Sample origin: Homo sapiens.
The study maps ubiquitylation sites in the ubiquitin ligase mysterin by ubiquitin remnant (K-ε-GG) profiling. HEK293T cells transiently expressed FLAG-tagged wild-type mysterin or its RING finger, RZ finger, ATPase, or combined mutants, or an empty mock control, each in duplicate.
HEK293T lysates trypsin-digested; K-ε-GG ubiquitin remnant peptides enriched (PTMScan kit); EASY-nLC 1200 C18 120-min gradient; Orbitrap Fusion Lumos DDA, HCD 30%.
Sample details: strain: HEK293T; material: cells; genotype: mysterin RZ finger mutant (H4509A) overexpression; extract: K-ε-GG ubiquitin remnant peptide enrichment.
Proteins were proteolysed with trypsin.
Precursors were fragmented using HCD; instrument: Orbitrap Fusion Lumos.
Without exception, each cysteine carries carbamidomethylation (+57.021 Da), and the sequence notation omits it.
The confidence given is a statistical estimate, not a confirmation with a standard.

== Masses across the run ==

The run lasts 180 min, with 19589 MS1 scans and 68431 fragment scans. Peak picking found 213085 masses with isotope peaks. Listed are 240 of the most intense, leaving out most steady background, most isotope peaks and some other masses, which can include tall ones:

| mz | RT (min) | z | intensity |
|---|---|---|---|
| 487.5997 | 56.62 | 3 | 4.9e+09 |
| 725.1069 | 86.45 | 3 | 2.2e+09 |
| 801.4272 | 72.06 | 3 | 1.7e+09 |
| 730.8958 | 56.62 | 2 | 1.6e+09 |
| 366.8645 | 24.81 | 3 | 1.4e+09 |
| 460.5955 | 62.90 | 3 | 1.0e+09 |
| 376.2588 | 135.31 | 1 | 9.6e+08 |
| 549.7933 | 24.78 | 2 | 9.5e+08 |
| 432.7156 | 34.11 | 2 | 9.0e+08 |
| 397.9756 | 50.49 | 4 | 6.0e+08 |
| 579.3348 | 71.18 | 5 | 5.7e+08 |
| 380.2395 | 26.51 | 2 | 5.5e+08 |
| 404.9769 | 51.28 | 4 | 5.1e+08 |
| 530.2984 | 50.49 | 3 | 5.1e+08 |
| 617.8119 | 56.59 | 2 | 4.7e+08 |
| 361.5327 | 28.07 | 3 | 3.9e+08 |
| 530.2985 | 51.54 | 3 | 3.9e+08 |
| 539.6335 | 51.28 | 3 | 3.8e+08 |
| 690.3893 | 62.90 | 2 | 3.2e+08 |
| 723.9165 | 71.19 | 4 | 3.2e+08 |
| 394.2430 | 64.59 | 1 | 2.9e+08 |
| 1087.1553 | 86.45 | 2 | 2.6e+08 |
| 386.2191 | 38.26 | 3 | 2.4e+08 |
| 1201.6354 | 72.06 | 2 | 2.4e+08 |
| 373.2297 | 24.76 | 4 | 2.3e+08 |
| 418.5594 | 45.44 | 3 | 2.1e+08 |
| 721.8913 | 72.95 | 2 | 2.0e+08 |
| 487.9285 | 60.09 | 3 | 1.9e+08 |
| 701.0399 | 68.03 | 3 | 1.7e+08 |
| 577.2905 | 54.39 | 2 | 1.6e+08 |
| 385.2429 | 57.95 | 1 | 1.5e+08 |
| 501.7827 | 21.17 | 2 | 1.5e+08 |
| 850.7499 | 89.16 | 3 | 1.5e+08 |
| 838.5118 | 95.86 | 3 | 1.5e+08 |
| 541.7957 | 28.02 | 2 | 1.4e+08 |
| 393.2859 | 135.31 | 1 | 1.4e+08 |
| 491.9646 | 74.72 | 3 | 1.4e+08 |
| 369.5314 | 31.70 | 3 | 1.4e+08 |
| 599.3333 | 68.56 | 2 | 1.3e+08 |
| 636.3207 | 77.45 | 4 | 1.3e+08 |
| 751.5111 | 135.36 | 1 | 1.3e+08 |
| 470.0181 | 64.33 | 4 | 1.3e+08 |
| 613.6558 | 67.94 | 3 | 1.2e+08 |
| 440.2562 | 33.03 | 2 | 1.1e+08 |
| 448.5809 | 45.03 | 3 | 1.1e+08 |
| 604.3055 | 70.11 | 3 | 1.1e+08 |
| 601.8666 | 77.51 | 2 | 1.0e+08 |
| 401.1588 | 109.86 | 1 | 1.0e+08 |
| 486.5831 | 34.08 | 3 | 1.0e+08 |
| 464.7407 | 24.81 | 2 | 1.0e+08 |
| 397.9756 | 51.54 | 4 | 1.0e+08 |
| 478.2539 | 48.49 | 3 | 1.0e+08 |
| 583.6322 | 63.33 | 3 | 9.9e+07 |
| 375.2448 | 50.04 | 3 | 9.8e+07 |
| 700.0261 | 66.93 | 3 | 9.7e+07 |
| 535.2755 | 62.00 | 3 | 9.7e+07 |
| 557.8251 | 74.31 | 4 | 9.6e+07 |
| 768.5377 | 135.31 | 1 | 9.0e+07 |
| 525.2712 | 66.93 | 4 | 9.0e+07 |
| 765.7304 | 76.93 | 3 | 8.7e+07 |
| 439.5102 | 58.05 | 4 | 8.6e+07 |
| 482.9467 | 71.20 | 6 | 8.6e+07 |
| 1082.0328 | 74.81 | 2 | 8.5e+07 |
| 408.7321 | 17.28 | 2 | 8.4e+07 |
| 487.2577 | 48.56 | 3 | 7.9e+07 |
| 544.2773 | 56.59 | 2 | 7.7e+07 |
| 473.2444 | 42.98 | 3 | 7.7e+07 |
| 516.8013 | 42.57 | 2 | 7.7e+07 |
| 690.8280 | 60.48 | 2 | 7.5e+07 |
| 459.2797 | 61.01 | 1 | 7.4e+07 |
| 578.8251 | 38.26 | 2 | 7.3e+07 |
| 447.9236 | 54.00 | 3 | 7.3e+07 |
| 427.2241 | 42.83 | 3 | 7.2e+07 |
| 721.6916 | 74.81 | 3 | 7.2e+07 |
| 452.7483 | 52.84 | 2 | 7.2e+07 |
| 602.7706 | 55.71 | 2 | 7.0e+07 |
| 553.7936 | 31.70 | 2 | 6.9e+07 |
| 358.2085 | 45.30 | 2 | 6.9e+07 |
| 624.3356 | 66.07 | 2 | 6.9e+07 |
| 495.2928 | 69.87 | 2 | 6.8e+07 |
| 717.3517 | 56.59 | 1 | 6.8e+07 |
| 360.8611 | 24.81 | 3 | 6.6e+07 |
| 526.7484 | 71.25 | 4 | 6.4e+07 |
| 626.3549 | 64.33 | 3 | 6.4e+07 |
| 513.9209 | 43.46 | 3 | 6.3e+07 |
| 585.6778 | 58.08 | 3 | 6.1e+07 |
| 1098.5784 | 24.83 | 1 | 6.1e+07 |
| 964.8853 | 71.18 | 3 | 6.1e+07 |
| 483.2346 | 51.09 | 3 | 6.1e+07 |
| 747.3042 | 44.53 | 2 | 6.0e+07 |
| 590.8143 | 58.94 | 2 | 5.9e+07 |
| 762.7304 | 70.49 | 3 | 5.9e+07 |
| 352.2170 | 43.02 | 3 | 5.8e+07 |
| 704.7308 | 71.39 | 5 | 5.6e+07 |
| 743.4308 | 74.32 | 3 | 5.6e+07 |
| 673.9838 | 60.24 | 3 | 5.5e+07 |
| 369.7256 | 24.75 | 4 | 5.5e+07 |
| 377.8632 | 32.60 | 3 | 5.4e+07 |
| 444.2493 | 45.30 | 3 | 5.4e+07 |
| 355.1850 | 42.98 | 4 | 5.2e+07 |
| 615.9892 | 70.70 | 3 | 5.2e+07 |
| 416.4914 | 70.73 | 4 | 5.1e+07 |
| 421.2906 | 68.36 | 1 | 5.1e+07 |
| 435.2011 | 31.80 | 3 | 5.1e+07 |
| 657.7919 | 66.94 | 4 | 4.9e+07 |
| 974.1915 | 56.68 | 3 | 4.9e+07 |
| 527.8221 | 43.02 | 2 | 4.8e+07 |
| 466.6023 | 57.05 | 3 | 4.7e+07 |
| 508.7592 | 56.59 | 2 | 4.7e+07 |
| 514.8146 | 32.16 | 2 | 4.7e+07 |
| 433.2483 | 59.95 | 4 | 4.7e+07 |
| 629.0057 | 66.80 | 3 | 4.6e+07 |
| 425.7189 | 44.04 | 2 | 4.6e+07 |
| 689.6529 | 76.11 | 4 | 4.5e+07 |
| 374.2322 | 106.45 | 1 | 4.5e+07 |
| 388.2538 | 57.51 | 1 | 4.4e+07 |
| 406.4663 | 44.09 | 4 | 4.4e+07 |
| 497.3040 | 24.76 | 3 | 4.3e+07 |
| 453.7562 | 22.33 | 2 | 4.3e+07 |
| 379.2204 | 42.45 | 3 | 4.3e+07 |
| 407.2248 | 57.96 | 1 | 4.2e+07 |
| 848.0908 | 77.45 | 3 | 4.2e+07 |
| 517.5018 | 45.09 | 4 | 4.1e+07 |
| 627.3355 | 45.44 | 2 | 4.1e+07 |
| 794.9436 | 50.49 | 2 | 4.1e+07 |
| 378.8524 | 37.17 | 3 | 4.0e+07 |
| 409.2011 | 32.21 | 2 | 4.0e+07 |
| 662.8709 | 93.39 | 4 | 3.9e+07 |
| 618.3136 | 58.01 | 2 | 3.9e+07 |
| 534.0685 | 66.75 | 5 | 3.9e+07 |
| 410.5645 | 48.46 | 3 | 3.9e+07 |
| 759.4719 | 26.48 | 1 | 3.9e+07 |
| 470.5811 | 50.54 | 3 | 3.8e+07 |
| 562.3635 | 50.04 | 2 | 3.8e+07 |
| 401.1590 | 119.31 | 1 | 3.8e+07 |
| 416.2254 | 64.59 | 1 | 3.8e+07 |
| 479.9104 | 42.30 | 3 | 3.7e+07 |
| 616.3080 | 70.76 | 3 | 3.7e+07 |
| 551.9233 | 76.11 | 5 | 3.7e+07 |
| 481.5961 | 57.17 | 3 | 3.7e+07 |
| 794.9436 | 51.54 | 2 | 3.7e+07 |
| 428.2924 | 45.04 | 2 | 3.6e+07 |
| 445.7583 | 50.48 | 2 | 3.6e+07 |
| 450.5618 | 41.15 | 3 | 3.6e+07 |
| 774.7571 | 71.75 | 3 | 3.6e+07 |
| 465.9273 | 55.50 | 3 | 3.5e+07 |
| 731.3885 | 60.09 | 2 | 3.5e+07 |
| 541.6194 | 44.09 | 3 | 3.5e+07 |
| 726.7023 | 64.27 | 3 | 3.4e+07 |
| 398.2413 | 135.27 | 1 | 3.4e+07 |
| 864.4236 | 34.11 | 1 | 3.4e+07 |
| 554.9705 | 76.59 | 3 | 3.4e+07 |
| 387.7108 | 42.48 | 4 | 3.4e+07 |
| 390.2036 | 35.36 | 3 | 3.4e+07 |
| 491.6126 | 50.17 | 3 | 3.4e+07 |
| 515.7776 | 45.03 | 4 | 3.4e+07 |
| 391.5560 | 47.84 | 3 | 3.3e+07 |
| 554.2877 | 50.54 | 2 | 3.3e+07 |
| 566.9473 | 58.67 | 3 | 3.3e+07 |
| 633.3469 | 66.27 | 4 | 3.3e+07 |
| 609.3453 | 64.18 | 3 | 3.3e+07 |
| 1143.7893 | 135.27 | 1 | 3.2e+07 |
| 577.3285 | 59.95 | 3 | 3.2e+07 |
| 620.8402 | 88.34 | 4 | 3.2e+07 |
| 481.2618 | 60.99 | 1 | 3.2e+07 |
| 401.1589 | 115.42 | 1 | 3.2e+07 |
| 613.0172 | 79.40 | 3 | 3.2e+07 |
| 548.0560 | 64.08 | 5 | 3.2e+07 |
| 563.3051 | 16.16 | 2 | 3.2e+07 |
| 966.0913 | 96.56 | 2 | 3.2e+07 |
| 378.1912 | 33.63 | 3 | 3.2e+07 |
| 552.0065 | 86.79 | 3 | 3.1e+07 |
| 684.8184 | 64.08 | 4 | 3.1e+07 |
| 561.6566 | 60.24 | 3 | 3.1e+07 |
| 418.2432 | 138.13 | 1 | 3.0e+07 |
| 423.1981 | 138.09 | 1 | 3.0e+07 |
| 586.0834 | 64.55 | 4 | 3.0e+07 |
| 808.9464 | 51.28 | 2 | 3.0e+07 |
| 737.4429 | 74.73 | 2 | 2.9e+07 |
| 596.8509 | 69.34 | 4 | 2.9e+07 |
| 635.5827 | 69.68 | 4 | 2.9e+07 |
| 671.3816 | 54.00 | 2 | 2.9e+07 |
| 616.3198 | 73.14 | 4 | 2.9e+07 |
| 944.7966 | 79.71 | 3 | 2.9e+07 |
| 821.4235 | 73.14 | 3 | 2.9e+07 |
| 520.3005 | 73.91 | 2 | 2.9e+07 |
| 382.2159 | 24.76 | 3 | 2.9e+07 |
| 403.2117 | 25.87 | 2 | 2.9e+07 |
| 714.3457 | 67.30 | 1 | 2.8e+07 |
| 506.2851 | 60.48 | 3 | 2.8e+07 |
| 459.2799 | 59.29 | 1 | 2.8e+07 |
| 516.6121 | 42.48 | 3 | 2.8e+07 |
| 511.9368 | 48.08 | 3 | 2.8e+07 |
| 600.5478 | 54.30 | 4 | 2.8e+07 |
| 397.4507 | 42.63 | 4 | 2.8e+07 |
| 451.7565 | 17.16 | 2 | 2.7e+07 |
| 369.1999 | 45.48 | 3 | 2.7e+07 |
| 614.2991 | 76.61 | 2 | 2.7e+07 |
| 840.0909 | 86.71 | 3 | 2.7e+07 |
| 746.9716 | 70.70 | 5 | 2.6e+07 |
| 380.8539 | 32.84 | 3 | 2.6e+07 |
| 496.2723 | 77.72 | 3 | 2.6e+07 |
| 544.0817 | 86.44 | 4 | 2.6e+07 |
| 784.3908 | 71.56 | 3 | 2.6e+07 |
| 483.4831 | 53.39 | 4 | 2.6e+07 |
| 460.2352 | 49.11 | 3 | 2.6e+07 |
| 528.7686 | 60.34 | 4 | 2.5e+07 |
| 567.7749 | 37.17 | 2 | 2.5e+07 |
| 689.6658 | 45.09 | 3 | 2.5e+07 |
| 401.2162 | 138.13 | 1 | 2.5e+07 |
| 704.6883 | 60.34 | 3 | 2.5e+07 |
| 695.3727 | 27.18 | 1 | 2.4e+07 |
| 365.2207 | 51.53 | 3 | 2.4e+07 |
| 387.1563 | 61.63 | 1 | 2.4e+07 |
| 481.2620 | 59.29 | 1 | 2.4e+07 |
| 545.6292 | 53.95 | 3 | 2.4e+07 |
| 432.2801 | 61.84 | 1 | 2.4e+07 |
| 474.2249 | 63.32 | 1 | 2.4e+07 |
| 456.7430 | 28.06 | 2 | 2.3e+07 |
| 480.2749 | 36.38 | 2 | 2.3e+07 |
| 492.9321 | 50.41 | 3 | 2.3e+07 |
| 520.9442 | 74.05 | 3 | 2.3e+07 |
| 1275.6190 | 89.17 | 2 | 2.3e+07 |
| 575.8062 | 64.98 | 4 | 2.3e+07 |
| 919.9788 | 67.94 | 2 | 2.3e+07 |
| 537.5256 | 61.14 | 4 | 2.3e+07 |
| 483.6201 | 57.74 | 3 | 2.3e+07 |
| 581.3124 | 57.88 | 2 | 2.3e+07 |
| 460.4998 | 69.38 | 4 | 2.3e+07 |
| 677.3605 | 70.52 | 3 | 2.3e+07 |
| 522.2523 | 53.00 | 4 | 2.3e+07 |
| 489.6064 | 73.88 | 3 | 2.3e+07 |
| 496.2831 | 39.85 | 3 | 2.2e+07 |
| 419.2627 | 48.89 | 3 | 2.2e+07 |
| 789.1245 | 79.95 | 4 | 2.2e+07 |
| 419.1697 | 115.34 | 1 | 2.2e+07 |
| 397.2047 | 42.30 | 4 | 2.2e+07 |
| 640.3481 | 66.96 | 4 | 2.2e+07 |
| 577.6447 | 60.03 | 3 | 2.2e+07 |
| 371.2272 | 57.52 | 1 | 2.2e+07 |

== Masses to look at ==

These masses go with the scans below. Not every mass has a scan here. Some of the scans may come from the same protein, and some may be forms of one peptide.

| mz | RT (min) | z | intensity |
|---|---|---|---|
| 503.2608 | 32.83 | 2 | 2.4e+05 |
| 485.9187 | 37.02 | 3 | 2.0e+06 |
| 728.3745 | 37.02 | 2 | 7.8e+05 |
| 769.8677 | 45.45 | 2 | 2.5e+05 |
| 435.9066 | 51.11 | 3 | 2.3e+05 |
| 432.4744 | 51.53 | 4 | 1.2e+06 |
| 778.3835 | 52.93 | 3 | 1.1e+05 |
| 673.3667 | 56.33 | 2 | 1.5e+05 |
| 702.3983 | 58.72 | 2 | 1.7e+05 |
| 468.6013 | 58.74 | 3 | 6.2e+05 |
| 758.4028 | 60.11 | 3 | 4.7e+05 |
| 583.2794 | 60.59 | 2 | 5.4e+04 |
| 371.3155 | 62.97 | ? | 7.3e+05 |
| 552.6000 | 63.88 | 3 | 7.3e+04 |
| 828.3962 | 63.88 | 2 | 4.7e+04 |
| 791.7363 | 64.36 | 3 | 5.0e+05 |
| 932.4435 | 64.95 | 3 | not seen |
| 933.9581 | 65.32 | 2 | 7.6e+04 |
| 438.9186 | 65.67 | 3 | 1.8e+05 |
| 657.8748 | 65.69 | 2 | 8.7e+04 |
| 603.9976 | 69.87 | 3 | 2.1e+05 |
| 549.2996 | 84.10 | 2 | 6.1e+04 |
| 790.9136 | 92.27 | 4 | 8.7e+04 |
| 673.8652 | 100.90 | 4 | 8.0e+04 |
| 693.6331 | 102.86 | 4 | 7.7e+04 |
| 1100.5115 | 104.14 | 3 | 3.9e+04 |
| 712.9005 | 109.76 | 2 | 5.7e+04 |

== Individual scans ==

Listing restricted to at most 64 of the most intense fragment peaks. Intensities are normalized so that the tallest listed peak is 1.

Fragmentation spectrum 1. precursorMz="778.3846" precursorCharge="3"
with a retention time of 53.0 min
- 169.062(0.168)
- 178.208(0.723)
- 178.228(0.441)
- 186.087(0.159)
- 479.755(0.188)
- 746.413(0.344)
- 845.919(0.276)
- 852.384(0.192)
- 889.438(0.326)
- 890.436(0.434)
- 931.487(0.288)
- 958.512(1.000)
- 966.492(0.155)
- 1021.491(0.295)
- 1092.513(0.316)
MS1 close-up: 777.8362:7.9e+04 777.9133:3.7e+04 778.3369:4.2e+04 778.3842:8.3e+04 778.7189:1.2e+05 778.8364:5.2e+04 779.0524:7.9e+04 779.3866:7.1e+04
Putative IDs:
1) GQESAGIVTSDGSSVPTFK(gg)SHK	tentative
2) GQESAGIVTSDGSSVPTFKSHK(gg)	speculative
The site of the modification is ambiguous.
Assigned peaks (best match):
958.512,y7
845.919,y15^2
479.755,y7^2
169.062,b2-17
186.087,b2
966.492,y18^2

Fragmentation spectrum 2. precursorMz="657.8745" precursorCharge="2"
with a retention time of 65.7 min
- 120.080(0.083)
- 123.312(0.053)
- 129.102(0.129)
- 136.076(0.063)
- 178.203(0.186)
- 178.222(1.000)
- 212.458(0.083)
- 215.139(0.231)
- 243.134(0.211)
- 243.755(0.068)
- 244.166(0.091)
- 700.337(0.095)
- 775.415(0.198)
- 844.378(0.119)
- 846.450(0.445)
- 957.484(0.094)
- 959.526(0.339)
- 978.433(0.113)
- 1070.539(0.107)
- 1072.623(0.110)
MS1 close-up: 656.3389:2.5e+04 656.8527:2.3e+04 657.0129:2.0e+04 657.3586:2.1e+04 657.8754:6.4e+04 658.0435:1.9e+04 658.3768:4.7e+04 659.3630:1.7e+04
Putative IDs:
1) ELLLAEK(gg)WAK	good
Assigned peaks:
846.450,y6
959.526,y7
215.139,a2
243.134,b2
775.415,y5
129.102,y1-18
1072.623,y8

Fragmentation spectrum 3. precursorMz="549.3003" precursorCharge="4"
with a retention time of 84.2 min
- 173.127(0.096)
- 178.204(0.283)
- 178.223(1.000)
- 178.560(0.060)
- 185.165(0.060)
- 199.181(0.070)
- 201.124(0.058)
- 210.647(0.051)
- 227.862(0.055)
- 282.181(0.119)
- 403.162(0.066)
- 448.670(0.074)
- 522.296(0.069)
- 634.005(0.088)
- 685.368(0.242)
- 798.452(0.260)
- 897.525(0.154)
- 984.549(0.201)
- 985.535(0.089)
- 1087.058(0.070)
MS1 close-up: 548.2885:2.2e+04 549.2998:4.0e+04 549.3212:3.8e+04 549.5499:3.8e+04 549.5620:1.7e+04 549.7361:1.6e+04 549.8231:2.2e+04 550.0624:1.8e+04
Putative IDs: no peptide assigned

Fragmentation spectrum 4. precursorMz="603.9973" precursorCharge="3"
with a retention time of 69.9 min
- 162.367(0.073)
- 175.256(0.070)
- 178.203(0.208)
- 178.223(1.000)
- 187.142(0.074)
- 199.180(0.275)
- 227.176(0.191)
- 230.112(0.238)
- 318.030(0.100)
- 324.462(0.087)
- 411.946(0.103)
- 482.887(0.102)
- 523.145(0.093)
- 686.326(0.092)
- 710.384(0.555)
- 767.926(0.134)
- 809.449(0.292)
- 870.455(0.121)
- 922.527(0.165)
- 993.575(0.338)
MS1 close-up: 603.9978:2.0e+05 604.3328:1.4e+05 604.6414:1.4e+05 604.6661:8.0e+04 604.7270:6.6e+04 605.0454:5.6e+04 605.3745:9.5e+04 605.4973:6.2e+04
Putative IDs:
1) LLETCSIALVGK(gg)YTK	good
Assigned peaks:
710.384,y5
993.575,y8
809.449,y6
199.180,a2
227.176,b2
922.527,y7
686.326,b6-18

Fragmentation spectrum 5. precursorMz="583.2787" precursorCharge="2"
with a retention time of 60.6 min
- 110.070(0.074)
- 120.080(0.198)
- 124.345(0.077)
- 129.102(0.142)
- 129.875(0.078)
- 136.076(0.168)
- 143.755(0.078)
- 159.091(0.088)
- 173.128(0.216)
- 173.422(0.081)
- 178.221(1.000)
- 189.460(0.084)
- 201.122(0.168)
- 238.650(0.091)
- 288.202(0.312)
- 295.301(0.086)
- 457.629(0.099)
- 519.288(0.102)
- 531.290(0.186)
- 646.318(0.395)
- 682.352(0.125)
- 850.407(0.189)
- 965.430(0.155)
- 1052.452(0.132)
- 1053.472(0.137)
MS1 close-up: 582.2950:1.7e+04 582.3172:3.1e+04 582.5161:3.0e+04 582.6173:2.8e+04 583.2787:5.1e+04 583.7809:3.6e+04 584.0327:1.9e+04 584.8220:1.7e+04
Putative IDs:
1) LSDGDMTSALR	good
Assigned peaks:
288.202,y2
173.128,a2
850.407,y8
201.122,b2
965.430,y9
1052.452,y10

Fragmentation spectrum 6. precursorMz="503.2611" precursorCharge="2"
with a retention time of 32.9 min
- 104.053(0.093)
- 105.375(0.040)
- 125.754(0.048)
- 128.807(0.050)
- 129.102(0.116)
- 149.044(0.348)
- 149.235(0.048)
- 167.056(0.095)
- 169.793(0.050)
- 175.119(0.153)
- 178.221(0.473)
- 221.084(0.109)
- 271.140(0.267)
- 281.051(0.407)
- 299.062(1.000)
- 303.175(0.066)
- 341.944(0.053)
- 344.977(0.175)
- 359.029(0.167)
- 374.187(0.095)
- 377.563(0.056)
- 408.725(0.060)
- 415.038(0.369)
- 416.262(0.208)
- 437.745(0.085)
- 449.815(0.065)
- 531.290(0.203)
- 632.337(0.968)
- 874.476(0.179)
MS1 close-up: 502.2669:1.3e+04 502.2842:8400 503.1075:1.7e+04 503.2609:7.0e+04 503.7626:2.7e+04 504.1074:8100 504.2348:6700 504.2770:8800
Putative IDs:
1) MK(gg)TDIQR	firm
Assigned peaks:
632.337,y5
416.262,y3
531.290,y4
874.476,y6
175.119,y1
374.187,b2
104.053,Imm-M
437.745,y6^2
303.175,y2

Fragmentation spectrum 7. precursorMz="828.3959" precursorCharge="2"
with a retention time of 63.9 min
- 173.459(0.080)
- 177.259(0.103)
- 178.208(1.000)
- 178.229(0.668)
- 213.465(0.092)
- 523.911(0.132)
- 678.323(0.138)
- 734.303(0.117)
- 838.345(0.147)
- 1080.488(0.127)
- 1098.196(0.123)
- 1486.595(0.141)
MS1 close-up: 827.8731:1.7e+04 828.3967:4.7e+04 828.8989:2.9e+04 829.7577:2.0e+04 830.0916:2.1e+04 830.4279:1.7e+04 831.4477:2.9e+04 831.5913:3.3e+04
Putative IDs:
1) GYIK(gg)ELCFSPDGR	good
Assigned peaks:
838.345,y7
678.323,y6
1080.488,y9

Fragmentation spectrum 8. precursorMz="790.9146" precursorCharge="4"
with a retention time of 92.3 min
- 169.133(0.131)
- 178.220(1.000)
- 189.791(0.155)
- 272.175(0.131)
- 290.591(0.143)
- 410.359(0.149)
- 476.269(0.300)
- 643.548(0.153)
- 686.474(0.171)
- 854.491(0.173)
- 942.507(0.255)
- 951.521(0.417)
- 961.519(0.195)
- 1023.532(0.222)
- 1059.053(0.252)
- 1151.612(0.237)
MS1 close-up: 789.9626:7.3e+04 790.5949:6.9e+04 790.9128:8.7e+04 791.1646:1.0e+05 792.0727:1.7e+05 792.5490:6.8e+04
Putative IDs:
1) LMNETTAVALAYGIYK(gg)QDLPPLDEKPR	tentative
Assigned peaks:
951.521,y8
476.269,y8^2
1059.053,y17^2
1023.532,y16^2
272.175,y2

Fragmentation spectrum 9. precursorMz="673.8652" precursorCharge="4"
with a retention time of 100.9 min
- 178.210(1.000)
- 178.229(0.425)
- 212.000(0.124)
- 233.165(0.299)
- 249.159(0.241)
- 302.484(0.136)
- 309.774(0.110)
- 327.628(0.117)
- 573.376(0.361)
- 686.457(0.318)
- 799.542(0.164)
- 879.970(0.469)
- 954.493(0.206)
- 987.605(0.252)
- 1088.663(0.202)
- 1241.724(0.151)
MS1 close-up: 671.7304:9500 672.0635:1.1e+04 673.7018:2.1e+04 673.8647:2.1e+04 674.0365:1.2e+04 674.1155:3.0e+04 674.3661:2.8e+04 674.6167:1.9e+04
Putative IDs:
1) YLEEERPFAIEQVTGMLLAK(gg)LK	tentative
Assigned peaks:
573.376,y4
686.457,y5
987.605,y8
249.159,a2
1088.663,y9
799.542,y6

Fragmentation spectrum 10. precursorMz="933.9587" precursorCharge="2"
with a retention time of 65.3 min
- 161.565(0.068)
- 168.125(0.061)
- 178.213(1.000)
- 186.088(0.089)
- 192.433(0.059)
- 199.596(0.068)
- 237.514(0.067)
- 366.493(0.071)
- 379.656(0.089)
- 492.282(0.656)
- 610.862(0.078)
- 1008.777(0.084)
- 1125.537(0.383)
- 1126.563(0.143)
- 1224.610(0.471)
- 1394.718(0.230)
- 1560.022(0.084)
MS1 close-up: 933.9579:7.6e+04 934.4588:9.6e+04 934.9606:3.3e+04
Putative IDs:
1) GQESAGIVTSDGSSVPTFK	good
Assigned peaks:
492.282,y4
1224.610,y12
1125.537,y11
1394.718,y14
186.088,b2

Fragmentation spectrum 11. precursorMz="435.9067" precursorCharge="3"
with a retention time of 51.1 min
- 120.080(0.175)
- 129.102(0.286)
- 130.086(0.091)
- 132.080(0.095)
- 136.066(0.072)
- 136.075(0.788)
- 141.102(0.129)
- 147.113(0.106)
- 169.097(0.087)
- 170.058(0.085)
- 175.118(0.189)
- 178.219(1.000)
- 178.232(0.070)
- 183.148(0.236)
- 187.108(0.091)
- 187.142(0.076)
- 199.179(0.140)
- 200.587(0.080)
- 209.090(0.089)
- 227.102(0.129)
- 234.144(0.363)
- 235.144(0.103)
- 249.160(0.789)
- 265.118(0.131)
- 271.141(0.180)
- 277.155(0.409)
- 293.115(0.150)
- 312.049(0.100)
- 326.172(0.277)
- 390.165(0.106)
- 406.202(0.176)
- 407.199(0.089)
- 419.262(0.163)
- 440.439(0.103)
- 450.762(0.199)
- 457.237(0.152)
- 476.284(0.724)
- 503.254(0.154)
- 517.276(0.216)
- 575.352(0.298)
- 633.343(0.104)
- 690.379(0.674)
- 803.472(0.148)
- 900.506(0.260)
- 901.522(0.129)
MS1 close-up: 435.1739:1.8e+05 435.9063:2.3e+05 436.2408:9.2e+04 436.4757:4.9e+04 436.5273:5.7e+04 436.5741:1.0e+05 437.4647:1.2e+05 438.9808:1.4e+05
Putative IDs:
1) IYEPLDVK(gg)SK	firm
Assigned peaks:
249.160,a2
136.075,Imm-Y
476.284,y3
690.379,y5
277.155,b2
234.144,y2
575.352,y4
129.102,y1-18
326.172,PLD internal
900.506,y7
450.762,y7^2
406.202,b3
503.254,b4
293.115,YE internal
803.472,y6
265.118,YE-28 internal
227.102,EP internal
147.113,y1
390.165,YEP internal
130.086,y1-17

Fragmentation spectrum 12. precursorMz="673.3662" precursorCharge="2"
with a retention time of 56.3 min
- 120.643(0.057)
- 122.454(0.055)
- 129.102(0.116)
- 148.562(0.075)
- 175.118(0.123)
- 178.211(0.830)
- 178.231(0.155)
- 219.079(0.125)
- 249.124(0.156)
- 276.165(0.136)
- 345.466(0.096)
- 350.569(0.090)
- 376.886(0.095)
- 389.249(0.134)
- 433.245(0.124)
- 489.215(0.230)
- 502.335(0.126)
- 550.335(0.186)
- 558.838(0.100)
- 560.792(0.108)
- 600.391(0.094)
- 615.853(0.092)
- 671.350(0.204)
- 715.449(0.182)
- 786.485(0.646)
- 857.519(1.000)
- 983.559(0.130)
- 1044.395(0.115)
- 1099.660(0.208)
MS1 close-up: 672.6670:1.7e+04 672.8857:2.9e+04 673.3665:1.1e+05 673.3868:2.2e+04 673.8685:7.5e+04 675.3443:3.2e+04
Putative IDs:
1) DMK(gg)AANVLITR	firm
Assigned peaks:
857.519,y8
786.485,y7
489.215,b3
1099.660,y9
550.335,y9^2
715.449,y6
276.165,y2
389.249,y3
502.335,y4
219.079,a2
175.118,y1
615.853,y10^2

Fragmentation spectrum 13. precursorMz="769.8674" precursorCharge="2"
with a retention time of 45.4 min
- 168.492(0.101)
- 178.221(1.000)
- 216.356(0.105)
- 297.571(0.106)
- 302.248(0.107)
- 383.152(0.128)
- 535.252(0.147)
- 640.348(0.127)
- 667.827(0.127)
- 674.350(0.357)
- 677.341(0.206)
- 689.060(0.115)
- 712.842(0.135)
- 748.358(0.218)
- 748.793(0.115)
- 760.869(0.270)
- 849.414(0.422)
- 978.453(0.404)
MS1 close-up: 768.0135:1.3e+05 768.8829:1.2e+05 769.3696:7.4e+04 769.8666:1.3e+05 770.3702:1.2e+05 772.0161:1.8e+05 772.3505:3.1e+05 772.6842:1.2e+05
Putative IDs:
1) GFNK(gg)ETAAACVEK	firm
Assigned peaks:
849.414,y8
978.453,y9
760.869,precursor-18^2
748.358,y7
677.341,y6
535.252,y4
667.827,y11^2

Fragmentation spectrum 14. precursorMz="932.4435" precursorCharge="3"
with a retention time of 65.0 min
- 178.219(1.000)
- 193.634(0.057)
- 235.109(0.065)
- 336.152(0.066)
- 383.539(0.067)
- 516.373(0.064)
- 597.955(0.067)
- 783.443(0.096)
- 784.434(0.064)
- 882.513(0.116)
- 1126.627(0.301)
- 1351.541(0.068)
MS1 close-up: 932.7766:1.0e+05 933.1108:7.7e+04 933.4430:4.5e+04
Putative IDs:
1) YATTGK(gg)CELENCQPFVVETLHGK	tentative
Assigned peaks:
1126.627,y10
882.513,y8
783.443,y7
336.152,b3
235.109,b2

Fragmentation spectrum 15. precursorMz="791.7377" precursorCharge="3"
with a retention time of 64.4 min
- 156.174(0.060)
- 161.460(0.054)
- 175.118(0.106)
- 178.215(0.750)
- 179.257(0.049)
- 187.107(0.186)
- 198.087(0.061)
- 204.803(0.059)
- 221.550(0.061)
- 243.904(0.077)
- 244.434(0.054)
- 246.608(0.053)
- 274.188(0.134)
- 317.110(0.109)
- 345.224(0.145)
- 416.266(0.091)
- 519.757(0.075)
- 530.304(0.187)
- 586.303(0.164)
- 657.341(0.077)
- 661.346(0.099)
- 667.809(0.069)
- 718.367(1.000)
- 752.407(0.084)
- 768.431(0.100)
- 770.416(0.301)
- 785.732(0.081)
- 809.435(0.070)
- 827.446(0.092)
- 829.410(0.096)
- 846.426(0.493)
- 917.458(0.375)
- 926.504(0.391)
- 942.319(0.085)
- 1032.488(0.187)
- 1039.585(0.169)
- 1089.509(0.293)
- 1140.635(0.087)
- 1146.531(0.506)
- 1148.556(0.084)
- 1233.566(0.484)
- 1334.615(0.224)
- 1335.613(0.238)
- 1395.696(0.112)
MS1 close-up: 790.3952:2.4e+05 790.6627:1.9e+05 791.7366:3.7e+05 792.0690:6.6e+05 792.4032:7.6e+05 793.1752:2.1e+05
Putative IDs:
1) ASGAGK(gg)AIGVLTSGGDAQGMNAAVR	firm
Assigned peaks:
718.367,y7
1146.531,y12
846.426,y8
1233.566,y13
926.504,b10
917.458,y9
770.416,b8
1089.509,y11
1335.613,y14 M+1
1334.615,y14
530.304,y5
1032.488,y10
1039.585,b11
345.224,y3
274.188,y2
317.110,SGGD internal
175.118,y1
661.346,y6
827.446,b9
416.266,y4
1140.635,b12
752.407,b8-18
785.732,precursor-18^3
809.435,b9-18
667.809,y14^2
198.087,b3-18

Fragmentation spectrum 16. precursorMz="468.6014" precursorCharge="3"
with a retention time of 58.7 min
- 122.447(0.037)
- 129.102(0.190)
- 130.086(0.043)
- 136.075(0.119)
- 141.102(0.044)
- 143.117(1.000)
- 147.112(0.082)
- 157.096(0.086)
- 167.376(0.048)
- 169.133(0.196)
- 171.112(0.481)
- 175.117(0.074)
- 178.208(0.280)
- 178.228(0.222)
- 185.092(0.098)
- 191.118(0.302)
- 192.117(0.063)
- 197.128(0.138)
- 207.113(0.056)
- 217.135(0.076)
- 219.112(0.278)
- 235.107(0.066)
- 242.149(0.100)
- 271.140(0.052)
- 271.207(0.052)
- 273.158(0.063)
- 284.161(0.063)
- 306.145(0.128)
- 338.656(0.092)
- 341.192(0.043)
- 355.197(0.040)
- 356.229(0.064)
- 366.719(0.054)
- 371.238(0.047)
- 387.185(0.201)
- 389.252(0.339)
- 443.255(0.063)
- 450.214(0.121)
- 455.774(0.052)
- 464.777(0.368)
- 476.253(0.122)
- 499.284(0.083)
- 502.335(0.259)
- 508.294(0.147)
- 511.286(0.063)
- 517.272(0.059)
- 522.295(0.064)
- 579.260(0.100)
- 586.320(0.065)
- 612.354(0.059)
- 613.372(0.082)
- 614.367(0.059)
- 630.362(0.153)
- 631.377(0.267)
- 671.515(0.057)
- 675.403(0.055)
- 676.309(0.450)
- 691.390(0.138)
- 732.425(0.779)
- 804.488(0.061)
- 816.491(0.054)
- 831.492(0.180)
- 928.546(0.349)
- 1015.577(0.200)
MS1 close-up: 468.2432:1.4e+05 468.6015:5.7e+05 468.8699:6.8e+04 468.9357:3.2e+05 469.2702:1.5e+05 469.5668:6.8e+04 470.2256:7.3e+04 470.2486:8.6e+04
Putative IDs:
1) AVAFSPVTELK(gg)K	firm
Assigned peaks:
143.117,a2
732.425,y5
171.112,b2
464.777,y7^2
928.546,y7
389.252,y2
191.118,AF-28 internal
219.112,AF internal
631.377,y4
502.335,y3
1015.577,y8
169.133,PV-28 internal
129.102,y1-18
831.492,y6
508.294,y8^2
197.128,PV internal
306.145,AFS internal
476.253,b5
242.149,b3
185.092,SP internal
157.096,SP-28 internal
499.284,y8-18^2
147.112,y1
613.372,y4-18
235.107,FS internal
586.320,TELK(gg) internal
356.229,LK(gg) internal
284.161,SPV internal
207.113,FS-28 internal
366.719,y5^2
455.774,y7-18^2
371.238,y2-18
130.086,y1-17

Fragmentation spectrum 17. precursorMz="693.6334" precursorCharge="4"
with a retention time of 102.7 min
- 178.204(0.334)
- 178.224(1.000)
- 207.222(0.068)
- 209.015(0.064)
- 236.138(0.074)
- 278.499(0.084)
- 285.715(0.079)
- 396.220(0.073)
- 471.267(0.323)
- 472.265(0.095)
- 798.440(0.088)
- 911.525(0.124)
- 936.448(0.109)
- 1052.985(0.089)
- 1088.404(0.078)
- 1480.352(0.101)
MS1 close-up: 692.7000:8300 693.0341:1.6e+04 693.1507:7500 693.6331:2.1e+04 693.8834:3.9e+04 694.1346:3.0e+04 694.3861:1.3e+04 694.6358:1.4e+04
Putative IDs:
1) AYVRDPYALDLIDK(gg)LLVLDPAQR	tentative
Assigned peaks:
471.267,y4
911.525,y8
936.448,b8
472.265,b4-18
798.440,y7
236.138,y4^2

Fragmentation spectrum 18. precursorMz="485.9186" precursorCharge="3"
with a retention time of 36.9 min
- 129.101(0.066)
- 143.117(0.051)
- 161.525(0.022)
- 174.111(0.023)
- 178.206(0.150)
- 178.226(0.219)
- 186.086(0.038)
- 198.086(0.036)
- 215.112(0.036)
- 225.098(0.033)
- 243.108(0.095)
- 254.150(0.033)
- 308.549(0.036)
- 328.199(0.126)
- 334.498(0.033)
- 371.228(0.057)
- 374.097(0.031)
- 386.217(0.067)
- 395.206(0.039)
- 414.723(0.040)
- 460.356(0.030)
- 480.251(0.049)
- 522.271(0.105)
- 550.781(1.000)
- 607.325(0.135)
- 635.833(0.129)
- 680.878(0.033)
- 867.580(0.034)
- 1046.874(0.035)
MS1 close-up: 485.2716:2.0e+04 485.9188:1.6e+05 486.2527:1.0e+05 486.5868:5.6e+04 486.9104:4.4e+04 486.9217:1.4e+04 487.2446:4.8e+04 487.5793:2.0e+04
Putative IDs:
1) GGAGLGAGSGGATRPGGR	good
Assigned peaks:
550.781,y13^2
607.325,y14^2
635.833,y15^2
522.271,y12^2
243.108,b4
386.217,y4
480.251,precursor-17^3
414.723,y9^2
395.206,b6-18
186.086,b3
215.112,y2-17
225.098,b4-18

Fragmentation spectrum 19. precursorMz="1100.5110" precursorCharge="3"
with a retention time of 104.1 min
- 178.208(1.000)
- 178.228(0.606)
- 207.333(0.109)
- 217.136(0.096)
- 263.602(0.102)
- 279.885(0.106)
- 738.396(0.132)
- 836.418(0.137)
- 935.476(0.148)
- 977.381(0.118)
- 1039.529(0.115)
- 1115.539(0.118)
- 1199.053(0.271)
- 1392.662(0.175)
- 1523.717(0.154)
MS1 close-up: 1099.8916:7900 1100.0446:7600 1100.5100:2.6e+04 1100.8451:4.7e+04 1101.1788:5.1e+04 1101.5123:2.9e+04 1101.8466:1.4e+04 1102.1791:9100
Putative IDs:
1) LMSANASDLPLNIECFMNDLDVSSK(gg)MNR	tentative
Assigned peaks:
1199.053,y19^2
1392.662,y11
1523.717,y12
935.476,y7
836.418,y6
217.136,a2

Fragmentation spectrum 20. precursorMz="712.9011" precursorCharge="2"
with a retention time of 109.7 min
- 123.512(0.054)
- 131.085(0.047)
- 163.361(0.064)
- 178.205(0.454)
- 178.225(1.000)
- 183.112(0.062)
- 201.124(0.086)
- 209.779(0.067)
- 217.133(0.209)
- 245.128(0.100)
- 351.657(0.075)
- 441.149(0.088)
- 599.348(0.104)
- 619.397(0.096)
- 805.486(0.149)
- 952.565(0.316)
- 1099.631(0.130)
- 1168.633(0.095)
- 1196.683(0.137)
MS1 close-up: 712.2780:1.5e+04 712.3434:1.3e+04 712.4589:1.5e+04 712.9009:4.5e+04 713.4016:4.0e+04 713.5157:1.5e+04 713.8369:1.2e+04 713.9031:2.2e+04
Putative IDs:
1) EVPFFSVLLFAR	good
Assigned peaks:
952.565,y8
805.486,y7
1196.683,y10
1099.631,y9
619.397,y5
201.124,a2

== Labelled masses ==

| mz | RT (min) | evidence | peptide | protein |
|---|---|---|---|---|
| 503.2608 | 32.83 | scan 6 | MK(gg)TDIQR | PFKL |
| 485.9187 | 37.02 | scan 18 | GGAGLGAGSGGATRPGGR | MCL1 |
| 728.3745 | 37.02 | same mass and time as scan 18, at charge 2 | GGAGLGAGSGGATRPGGR | MCL1 |
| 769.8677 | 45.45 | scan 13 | GFNK(gg)ETAAACVEK | TSN |
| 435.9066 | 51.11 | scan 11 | IYEPLDVK(gg)SK | PLA2G4A |
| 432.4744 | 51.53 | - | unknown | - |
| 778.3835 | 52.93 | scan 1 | GQESAGIVTSDGSSVPTFK(gg)SHK (uncertain) | PPAT, if the peptide is right |
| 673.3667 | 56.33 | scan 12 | DMK(gg)AANVLITR | CDK9 |
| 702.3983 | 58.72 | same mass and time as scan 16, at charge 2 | AVAFSPVTELK(gg)K | PFKL |
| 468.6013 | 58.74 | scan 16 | AVAFSPVTELK(gg)K | PFKL |
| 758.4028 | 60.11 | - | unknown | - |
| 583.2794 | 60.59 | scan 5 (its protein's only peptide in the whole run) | LSDGDMTSALR | ATRIP (rests on one peptide) |
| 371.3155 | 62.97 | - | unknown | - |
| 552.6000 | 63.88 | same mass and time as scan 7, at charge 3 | GYIK(gg)ELCFSPDGR | DCAF10 |
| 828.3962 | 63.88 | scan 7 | GYIK(gg)ELCFSPDGR | DCAF10 |
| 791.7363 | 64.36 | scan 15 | ASGAGK(gg)AIGVLTSGGDAQGMNAAVR | PFKL |
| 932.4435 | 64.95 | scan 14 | YATTGK(gg)CELENCQPFVVETLHGK (uncertain) | PPAT, if the peptide is right |
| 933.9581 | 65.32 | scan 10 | GQESAGIVTSDGSSVPTFK | PPAT |
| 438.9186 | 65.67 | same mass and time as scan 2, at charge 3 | ELLLAEK(gg)WAK | PLA2G4A |
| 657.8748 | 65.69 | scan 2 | ELLLAEK(gg)WAK | PLA2G4A |
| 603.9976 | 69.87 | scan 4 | LLETCSIALVGK(gg)YTK | CTPS1 |
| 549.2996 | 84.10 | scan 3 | unknown | - |
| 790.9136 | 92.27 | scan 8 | LMNETTAVALAYGIYK(gg)QDLPPLDEKPR (uncertain) | HSPA4L, if the peptide is right |
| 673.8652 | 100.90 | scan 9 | YLEEERPFAIEQVTGMLLAK(gg)LK (uncertain) | HSPA4L, if the peptide is right |
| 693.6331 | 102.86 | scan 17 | AYVRDPYALDLIDK(gg)LLVLDPAQR (uncertain) | CDK9, if the peptide is right |
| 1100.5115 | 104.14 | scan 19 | LMSANASDLPLNIECFMNDLDVSSK(gg)MNR (uncertain) | HSPA4L, if the peptide is right |
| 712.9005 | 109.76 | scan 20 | EVPFFSVLLFAR | OTULIN |

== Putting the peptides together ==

- Scans 2 and 11: 2 peptides of Cytosolic phospholipase A2 (PLA2G4A, P47712). These scans cover residues 534-543 and 589-598 of its 749 residues.
- Scans 6, 15 and 16: 3 peptides of ATP-dependent 6-phosphofructokinase, liver type (PFKL, P17858). These scans cover residues 11-35, 615-621 and 716-727 of its 780 residues.